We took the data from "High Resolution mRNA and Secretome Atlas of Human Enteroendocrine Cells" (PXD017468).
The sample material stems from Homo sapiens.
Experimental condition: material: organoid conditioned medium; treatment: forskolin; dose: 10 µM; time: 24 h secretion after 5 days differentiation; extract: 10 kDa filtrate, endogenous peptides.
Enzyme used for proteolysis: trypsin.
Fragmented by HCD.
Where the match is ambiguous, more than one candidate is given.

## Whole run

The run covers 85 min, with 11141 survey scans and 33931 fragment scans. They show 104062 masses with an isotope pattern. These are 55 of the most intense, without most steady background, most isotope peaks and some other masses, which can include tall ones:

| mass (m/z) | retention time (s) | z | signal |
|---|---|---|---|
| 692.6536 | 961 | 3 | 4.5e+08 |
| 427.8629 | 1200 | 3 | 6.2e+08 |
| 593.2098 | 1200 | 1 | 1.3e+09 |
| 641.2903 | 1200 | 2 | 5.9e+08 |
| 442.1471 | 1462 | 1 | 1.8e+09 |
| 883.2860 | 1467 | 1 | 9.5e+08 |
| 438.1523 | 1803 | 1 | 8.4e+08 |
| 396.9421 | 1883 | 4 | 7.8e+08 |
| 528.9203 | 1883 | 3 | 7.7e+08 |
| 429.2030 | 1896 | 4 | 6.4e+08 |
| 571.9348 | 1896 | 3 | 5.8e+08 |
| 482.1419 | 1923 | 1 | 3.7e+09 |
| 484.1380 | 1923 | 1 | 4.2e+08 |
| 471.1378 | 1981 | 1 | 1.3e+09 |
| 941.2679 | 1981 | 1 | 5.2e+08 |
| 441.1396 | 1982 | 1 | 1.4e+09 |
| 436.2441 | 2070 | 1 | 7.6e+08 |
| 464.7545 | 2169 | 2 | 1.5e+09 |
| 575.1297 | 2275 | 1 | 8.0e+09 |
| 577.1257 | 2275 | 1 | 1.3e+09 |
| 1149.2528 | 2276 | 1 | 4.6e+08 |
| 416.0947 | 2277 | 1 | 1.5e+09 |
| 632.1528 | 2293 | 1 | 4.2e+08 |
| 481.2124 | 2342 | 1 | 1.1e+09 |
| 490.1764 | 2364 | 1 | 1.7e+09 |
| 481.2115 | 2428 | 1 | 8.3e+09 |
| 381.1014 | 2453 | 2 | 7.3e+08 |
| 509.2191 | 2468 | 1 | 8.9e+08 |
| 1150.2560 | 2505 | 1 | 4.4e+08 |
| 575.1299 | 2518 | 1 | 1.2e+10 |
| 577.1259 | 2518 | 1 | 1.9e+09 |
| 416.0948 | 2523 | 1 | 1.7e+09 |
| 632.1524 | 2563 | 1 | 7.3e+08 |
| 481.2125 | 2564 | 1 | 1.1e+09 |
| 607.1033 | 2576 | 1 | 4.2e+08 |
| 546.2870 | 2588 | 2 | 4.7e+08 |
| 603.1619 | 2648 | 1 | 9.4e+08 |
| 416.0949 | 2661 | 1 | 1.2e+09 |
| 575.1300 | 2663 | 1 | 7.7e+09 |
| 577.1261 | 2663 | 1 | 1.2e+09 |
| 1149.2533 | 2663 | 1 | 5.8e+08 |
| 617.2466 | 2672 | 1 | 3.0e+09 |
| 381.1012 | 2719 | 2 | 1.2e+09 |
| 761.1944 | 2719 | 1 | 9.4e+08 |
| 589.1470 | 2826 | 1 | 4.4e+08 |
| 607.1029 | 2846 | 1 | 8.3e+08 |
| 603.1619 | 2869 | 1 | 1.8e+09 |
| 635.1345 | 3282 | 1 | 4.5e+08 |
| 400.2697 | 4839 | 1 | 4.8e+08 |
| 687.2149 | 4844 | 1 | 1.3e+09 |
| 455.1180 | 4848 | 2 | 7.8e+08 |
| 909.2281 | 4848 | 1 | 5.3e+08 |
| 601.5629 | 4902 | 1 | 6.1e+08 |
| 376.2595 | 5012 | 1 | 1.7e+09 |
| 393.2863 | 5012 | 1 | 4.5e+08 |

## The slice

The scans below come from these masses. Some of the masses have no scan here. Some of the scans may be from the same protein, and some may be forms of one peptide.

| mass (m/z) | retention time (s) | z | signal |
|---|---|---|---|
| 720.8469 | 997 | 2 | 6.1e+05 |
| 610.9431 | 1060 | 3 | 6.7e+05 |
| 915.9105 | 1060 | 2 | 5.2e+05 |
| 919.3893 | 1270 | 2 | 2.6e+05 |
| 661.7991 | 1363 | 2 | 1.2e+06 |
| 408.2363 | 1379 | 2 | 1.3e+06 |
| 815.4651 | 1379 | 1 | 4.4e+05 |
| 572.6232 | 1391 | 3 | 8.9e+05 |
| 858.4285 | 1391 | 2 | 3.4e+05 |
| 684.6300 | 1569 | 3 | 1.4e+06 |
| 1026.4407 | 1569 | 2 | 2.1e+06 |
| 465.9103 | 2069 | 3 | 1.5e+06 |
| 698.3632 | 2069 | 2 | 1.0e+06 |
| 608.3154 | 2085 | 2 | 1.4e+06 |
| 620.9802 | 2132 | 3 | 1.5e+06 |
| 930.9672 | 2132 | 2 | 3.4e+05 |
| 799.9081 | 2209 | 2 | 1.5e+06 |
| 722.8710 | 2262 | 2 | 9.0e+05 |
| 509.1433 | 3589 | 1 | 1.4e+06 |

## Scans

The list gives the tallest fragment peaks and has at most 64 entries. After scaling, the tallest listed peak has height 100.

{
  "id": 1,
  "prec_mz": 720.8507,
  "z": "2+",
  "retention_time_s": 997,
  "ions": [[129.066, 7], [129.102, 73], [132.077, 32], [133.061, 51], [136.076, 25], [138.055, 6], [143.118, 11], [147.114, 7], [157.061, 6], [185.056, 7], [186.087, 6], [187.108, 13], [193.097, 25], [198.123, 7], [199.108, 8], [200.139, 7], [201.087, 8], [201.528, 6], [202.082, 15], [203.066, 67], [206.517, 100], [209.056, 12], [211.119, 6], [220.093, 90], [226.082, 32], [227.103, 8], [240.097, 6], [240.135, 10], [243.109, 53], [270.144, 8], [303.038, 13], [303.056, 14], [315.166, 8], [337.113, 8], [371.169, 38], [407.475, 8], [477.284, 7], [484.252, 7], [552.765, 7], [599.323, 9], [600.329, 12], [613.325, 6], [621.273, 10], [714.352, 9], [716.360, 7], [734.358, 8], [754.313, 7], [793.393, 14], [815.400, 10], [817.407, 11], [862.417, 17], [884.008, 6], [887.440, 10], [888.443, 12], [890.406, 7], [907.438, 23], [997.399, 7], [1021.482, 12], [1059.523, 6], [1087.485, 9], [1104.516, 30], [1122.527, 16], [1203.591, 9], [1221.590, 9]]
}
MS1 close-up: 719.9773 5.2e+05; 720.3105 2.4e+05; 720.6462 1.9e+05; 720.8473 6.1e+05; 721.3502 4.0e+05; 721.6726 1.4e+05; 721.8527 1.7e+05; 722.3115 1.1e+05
Match: NQQITHANNTVSN
How sure: firm
From: Heat shock protein 105 kDa (HSPH1, Q92598)
Fragment matches:
133.061 → y1
220.093 → y2
243.109 → b2
371.169 → b3
484.252 → b4
793.393 → b7
907.438 → b8
1021.482 → b9
1122.527 → b10
1221.590 → b11
202.082 → y2-H2O
203.066 → y2-NH3
226.082 → b2-NH3
890.406 → b8-NH3
1104.516 → b10-H2O
552.765 → b10-H2O^2
1203.591 → b11-H2O
186.087 → internal AN
187.108 → internal VS
315.166 → internal NTV

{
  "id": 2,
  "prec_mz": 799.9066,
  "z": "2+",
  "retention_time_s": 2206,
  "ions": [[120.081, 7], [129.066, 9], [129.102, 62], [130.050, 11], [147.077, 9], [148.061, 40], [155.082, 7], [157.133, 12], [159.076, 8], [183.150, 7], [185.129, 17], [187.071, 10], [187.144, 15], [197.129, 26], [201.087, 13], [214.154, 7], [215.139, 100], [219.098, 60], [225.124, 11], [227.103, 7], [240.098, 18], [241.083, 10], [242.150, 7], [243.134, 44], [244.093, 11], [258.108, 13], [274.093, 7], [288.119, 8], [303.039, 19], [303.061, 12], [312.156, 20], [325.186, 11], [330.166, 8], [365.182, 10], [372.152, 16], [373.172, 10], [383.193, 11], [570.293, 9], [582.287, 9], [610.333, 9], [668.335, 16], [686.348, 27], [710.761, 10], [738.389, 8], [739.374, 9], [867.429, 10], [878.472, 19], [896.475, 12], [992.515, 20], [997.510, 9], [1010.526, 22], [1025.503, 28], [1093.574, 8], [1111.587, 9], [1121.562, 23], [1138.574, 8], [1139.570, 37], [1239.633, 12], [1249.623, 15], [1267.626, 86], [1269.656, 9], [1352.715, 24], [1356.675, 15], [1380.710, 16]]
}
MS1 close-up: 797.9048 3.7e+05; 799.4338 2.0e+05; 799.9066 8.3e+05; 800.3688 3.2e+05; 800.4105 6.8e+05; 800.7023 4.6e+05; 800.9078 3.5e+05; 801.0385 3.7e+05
Match: ELSAERPLNEQIAE
How sure: firm
From: Secretogranin-3 (SCG3, Q8WXD2)
Fragment matches:
148.061 → y1
219.098 → y2
1356.675 → y12
243.134 → b2
330.166 → b3
686.348 → b6
1010.526 → b9
1139.570 → b10
570.293 → b10^2
1267.626 → b11
1380.710 → b12
130.050 → y1-H2O
201.087 → y2-H2O
225.124 → b2-H2O
312.156 → b3-H2O
383.193 → b4-H2O
668.335 → b6-H2O
878.472 → b8-H2O
992.515 → b9-H2O
1121.562 → b10-H2O
1249.623 → b11-H2O
215.139 → a2
1239.633 → a11
1352.715 → a12
157.133 → internal IA-CO
159.076 → internal SA
185.129 → internal IA
214.154 → internal QI-CO
240.098 → internal EQ-H2O
242.150 → internal QI
244.093 → internal NE
258.108 → internal EQ
288.119 → internal SAE
325.186 → internal PLN
372.152 → internal NEQ
582.287 → internal PLNEQ

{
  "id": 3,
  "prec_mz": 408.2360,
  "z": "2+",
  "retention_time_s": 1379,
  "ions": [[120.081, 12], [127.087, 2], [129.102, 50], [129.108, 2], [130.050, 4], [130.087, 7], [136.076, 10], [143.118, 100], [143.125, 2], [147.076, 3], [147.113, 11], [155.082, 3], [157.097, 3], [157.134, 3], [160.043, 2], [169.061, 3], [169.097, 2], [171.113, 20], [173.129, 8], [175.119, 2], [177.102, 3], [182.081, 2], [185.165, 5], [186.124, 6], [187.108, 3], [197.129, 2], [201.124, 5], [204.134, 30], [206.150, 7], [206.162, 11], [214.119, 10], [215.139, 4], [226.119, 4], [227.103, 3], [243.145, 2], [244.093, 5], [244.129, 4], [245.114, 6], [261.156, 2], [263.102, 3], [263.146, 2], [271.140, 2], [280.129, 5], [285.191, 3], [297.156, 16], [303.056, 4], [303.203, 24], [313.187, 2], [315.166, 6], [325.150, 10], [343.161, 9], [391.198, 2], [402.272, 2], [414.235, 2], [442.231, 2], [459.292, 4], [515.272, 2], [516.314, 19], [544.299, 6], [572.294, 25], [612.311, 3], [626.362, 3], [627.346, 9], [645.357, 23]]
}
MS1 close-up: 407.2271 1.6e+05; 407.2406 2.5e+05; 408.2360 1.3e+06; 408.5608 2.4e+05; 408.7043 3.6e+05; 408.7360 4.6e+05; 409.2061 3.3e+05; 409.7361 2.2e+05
Match: GLEGGVVGK
How sure: firm
From: Filamin-A (FLNA, P21333)
Fragment matches:
147.113 → y1
204.134 → y2
303.203 → y3
402.272 → y4
459.292 → y5
516.314 → y6
645.357 → y7
171.113 → b2
129.102 → y1-H2O
130.087 → y1-NH3
186.124 → y2-H2O
187.108 → y2-NH3
285.191 → y3-H2O
627.346 → y7-H2O
143.118 → a2
157.097 → internal GV
214.119 → internal GGV
244.093 → internal EGG
313.187 → internal GGVV
343.161 → internal EGGV

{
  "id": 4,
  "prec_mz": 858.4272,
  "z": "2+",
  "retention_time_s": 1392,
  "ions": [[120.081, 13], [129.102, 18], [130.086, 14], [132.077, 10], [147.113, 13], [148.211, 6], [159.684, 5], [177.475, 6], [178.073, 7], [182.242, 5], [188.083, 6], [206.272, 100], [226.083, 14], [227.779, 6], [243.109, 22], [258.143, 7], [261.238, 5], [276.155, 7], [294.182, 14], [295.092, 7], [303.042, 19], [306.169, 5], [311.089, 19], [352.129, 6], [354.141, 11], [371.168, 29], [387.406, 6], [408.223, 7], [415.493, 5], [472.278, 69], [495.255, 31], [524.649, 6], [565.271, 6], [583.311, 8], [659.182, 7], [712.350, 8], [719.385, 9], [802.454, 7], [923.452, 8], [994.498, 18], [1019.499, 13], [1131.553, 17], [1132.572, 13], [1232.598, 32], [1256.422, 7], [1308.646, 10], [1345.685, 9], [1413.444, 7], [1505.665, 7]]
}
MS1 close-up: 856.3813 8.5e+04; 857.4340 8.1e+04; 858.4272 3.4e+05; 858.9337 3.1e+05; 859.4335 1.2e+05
Against scan 1, this peptide measures about 275.15 Da heavier. Shared peaks include that scan's b2 and b3. Moved by the same mass: that scan's y1 to 408.223 (y3 here), y2 to 495.255 (y4 here).
Match: NQQITHANNTVSNFK
How sure: firm
From: Heat shock protein 105 kDa (HSPH1, Q92598)
Fragment matches:
147.113 → y1
294.182 → y2
408.223 → y3
495.255 → y4
923.452 → y8
994.498 → y9
1131.553 → y10
1232.598 → y11
1345.685 → y12
243.109 → b2
371.168 → b3
1308.646 → b12
129.102 → y1-H2O
130.086 → y1-NH3
226.083 → b2-NH3
354.141 → b3-NH3
120.081 → imm F

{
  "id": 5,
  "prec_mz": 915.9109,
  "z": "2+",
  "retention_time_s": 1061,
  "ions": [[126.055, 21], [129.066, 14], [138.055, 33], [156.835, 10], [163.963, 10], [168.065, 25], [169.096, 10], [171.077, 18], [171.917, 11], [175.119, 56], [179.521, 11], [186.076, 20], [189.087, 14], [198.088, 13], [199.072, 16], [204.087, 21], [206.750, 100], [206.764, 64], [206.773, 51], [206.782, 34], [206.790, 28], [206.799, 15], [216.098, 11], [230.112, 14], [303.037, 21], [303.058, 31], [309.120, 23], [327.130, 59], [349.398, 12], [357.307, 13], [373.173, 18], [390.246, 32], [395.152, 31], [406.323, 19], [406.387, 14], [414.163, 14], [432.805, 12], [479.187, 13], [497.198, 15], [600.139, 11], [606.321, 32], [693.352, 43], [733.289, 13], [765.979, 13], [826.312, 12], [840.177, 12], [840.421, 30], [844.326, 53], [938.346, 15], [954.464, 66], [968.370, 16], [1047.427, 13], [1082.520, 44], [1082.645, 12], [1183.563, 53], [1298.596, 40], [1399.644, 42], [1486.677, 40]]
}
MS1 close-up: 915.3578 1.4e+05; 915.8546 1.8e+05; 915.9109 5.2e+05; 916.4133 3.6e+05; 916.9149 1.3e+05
Match: ESQSTDTQNFSSESKR
How sure: firm
From: Insulin-like growth factor-binding protein 3 (IGFBP3, P17936)
Fragment matches:
175.119 → y1
390.246 → y3
606.321 → y5
693.352 → y6
840.421 → y7
954.464 → y8
1082.520 → y9
1183.563 → y10
1298.596 → y11
1399.644 → y12
1486.677 → y13
199.072 → b2-H2O
327.130 → b3-H2O
414.163 → b4-H2O
189.087 → a2

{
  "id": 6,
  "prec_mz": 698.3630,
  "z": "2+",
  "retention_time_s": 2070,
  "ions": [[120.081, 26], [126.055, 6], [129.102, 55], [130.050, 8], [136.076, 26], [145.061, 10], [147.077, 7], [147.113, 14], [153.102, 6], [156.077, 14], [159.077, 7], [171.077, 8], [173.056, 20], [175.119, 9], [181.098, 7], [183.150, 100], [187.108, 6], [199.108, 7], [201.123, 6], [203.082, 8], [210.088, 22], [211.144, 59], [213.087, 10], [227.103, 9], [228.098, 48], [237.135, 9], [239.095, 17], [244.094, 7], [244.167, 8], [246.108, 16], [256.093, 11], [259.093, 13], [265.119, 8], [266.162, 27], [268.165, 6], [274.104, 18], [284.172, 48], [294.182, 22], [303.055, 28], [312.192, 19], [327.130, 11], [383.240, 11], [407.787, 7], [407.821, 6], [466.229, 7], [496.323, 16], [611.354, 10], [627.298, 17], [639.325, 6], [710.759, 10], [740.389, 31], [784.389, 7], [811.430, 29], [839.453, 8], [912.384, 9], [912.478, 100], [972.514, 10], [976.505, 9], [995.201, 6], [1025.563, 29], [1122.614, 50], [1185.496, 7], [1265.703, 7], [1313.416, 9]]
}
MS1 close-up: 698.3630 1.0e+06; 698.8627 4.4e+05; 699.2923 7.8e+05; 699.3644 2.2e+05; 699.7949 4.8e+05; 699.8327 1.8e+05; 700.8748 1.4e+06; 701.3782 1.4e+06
Match: DGTPLTAEDIVHK
How sure: firm
From: Secretogranin-3 (SCG3, Q8WXD2)
Fragment matches:
147.113 → y1
284.172 → y2
383.240 → y3
496.323 → y4
611.354 → y5
740.389 → y6
811.430 → y7
912.478 → y8
1025.563 → y9
1122.614 → y10
173.056 → b2
274.104 → b3
129.102 → y1-H2O
266.162 → y2-H2O
256.093 → b3-H2O
466.229 → b5-H2O
145.061 → a2
246.108 → a3
294.182 → internal TPL-H2O
312.192 → internal TPL
627.298 → internal PLTAED

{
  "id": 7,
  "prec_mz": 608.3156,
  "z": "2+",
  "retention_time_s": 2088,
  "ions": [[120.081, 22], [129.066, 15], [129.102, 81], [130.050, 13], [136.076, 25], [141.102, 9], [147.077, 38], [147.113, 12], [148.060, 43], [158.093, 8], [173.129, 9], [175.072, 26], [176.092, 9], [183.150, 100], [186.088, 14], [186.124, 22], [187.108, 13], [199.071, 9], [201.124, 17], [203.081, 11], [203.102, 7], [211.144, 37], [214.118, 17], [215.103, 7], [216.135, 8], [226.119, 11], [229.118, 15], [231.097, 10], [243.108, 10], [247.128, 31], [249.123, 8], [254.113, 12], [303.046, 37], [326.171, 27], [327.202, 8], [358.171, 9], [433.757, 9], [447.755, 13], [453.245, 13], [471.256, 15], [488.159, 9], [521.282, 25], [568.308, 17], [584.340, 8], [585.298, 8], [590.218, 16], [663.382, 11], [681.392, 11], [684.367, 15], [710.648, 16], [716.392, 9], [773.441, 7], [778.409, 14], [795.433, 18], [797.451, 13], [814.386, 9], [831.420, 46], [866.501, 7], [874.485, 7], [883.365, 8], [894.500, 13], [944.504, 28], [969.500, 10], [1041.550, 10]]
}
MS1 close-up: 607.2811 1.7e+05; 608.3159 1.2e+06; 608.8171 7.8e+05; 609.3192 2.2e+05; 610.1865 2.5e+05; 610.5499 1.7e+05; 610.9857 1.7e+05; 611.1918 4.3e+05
Match: SSPLDNKLNVE
How sure: firm
From: Secretogranin-3 (SCG3, Q8WXD2)
Fragment matches:
148.060 → y1
247.128 → y2
716.392 → y6
831.420 → y7
944.504 → y8
1041.550 → y9
521.282 → y9^2
175.072 → b2
969.500 → b9
130.050 → y1-H2O
229.118 → y2-H2O
584.340 → y5-H2O
814.386 → y7-NH3
254.113 → b3-H2O
147.077 → a2
326.171 → internal PLD
327.202 → internal LNV
358.171 → internal DNK
471.256 → internal LDNK
568.308 → internal PLDNK
681.392 → internal PLDNKL

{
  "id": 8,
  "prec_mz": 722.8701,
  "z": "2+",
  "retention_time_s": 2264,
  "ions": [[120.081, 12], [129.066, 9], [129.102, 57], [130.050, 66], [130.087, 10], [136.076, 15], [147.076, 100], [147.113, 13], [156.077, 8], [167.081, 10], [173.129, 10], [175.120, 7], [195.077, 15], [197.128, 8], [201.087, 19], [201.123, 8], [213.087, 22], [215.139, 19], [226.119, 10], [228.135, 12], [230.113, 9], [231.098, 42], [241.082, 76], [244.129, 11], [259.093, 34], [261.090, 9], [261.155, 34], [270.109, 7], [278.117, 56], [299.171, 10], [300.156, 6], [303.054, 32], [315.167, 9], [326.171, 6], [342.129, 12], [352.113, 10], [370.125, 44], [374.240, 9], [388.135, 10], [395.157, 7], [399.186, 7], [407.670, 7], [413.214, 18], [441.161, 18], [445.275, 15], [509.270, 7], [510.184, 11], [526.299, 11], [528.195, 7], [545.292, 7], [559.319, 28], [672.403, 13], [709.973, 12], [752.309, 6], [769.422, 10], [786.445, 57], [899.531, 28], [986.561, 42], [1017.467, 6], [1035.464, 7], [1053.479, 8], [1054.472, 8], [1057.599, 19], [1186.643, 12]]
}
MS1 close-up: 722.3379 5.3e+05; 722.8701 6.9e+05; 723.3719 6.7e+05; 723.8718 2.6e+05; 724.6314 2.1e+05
Match: EEEASINLNAINK
How sure: firm
From: Fructose-bisphosphate aldolase A (ALDOA, P04075)
Fragment matches:
147.113 → y1
261.155 → y2
374.240 → y3
445.275 → y4
559.319 → y5
672.403 → y6
786.445 → y7
899.531 → y8
986.561 → y9
1057.599 → y10
1186.643 → y11
259.093 → b2
388.135 → b3
129.102 → y1-H2O
130.087 → y1-NH3
244.129 → y2-NH3
769.422 → y7-NH3
241.082 → b2-H2O
370.125 → b3-H2O
441.161 → b4-H2O
528.195 → b5-H2O
1053.479 → b10-H2O
1054.472 → b10-NH3
231.098 → a2
173.129 → internal SI-CO
201.087 → internal EA
201.123 → internal SI
228.135 → internal IN
299.171 → internal LNA
315.167 → internal SIN
413.214 → internal NLNA

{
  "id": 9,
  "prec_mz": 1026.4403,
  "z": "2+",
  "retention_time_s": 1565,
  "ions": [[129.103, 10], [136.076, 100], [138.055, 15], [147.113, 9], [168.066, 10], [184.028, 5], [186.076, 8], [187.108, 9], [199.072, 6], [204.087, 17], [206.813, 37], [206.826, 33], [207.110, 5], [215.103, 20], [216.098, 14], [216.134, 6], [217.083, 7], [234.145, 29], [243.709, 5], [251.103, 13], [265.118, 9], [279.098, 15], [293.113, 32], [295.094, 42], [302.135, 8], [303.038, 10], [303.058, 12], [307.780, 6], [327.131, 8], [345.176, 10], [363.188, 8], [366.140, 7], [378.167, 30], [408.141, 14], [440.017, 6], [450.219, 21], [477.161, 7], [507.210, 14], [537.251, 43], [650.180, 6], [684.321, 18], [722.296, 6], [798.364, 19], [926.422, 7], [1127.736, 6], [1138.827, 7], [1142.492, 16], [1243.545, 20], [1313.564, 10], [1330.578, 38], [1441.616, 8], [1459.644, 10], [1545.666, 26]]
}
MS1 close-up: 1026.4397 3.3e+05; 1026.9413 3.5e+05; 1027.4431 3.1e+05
Match: VDYESQSTDTQNFSSESK
How sure: firm
From: Insulin-like growth factor-binding protein 3 (IGFBP3, P17936)
Fragment matches:
147.113 → y1
234.145 → y2
363.188 → y3
450.219 → y4
537.251 → y5
684.321 → y6
798.364 → y7
926.422 → y8
1142.492 → y10
1243.545 → y11
1330.578 → y12
1545.666 → y14
215.103 → b2
378.167 → b3
507.210 → b4
722.296 → b6
129.103 → y1-H2O
216.134 → y2-H2O
345.176 → y3-H2O
1441.616 → y13-NH3
187.108 → a2
199.072 → internal ES-H2O
216.098 → internal SQ
217.083 → internal ES
251.103 → internal DY-CO
265.118 → internal YE-CO
279.098 → internal DY
293.113 → internal YE
408.141 → internal DYE
136.076 → imm Y

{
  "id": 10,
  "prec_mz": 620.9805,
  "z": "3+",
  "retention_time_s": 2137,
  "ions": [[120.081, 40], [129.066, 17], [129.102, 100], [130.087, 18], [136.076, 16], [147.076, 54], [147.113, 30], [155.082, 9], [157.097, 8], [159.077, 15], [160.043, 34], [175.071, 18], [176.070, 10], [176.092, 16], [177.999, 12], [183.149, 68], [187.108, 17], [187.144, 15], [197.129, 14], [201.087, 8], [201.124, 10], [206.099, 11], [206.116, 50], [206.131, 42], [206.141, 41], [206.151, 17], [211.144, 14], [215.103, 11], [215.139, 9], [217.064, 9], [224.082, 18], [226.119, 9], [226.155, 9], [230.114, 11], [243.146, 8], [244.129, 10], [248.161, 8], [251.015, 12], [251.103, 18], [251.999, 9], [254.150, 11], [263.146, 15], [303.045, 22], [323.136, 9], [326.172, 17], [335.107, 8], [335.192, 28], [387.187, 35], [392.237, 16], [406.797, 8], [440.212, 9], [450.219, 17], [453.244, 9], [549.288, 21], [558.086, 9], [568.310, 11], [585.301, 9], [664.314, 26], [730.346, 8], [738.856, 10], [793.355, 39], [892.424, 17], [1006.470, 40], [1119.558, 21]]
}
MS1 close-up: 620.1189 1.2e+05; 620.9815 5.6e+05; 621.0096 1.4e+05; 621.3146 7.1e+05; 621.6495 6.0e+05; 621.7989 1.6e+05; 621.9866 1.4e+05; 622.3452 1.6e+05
Relative to scan 7, this peptide measures about 645.30 Da heavier. The peaks in common include that scan's b2. Moved by the same mass: that scan's y1 to 793.355 (y7 here), y2 to 892.424 (y8 here).
Match: SSPLDNKLNVEDVDSTK
How sure: firm
From: Secretogranin-3 (SCG3, Q8WXD2)
Fragment matches:
147.113 → y1
248.161 → y2
335.192 → y3
450.219 → y4
549.288 → y5
664.314 → y6
793.355 → y7
892.424 → y8
1006.470 → y9
1119.558 → y10
738.856 → y13^2
175.071 → b2
129.102 → y1-H2O
130.087 → y1-NH3
730.346 → y13-NH3^2
147.076 → a2
244.129 → a3
326.172 → internal PLD
440.212 → internal PLDN
568.310 → internal PLDNK

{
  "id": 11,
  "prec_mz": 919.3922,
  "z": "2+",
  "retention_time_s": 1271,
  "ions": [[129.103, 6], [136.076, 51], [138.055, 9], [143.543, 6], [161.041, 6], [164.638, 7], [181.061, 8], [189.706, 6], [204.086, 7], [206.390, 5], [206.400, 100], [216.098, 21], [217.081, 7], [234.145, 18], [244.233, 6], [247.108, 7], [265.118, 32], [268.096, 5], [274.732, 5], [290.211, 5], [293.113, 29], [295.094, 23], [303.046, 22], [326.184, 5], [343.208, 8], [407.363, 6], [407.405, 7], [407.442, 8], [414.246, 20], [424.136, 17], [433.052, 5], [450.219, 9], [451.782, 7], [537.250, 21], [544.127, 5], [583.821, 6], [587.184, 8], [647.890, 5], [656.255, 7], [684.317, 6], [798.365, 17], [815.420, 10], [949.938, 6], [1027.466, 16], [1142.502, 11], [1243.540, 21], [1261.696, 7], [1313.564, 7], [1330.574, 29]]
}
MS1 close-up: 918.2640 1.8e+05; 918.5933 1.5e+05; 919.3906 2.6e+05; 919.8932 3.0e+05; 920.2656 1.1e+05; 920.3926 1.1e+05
Relative to scan 9, this peptide measures about 214.10 Da lighter. Shared peaks include scan 9's y2, y4, y5, y6, y7, y10, y11 and y12. Moved by the same mass: that scan's b4 to 293.113 (b2 here).
Match: YESQSTDTQNFSSESK
How sure: firm
From: Insulin-like growth factor-binding protein 3 (IGFBP3, P17936)
Fragment matches:
234.145 → y2
450.219 → y4
537.250 → y5
684.317 → y6
798.365 → y7
1027.466 → y9
1142.502 → y10
1243.540 → y11
1330.574 → y12
293.113 → b2
129.103 → y1-H2O
265.118 → a2
216.098 → internal SQ
217.081 → internal ES
136.076 → imm Y

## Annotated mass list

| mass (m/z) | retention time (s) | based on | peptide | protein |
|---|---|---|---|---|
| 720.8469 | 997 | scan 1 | NQQITHANNTVSN | HSPH1 |
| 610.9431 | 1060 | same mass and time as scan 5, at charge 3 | ESQSTDTQNFSSESKR | IGFBP3 |
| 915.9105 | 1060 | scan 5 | ESQSTDTQNFSSESKR | IGFBP3 |
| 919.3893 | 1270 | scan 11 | YESQSTDTQNFSSESK | IGFBP3 |
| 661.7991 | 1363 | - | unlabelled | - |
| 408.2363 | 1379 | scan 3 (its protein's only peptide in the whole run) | GLEGGVVGK | FLNA (rests on one peptide) |
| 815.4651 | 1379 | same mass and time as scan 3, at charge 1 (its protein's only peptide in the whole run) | GLEGGVVGK | FLNA (rests on one peptide) |
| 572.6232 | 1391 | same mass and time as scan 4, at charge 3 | NQQITHANNTVSNFK | HSPH1 |
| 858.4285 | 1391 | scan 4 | NQQITHANNTVSNFK | HSPH1 |
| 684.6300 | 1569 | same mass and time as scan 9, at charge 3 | VDYESQSTDTQNFSSESK | IGFBP3 |
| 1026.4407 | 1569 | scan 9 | VDYESQSTDTQNFSSESK | IGFBP3 |
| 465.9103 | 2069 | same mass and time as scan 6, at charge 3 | DGTPLTAEDIVHK | SCG3 |
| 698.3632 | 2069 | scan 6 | DGTPLTAEDIVHK | SCG3 |
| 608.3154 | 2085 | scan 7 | SSPLDNKLNVE | SCG3 |
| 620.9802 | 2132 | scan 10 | SSPLDNKLNVEDVDSTK | SCG3 |
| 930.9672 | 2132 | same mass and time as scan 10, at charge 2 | SSPLDNKLNVEDVDSTK | SCG3 |
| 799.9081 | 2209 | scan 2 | ELSAERPLNEQIAE | SCG3 |
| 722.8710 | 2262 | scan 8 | EEEASINLNAINK | ALDOA |
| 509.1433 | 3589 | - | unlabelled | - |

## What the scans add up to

- Scans 1 and 4: 2 peptides of Heat shock protein 105 kDa (HSPH1, Q92598). These scans cover residues 54-68 of its 858 residues.
- Scans 2, 6, 7 and 10: 4 peptides of Secretogranin-3 (SCG3, Q8WXD2). These scans cover residues 35-48, 96-112 and 142-154 of its 468 residues.
- Scans 5, 9 and 11: 3 peptides of Insulin-like growth factor-binding protein 3 (IGFBP3, P17936). These scans cover residues 188-206 of its 291 residues.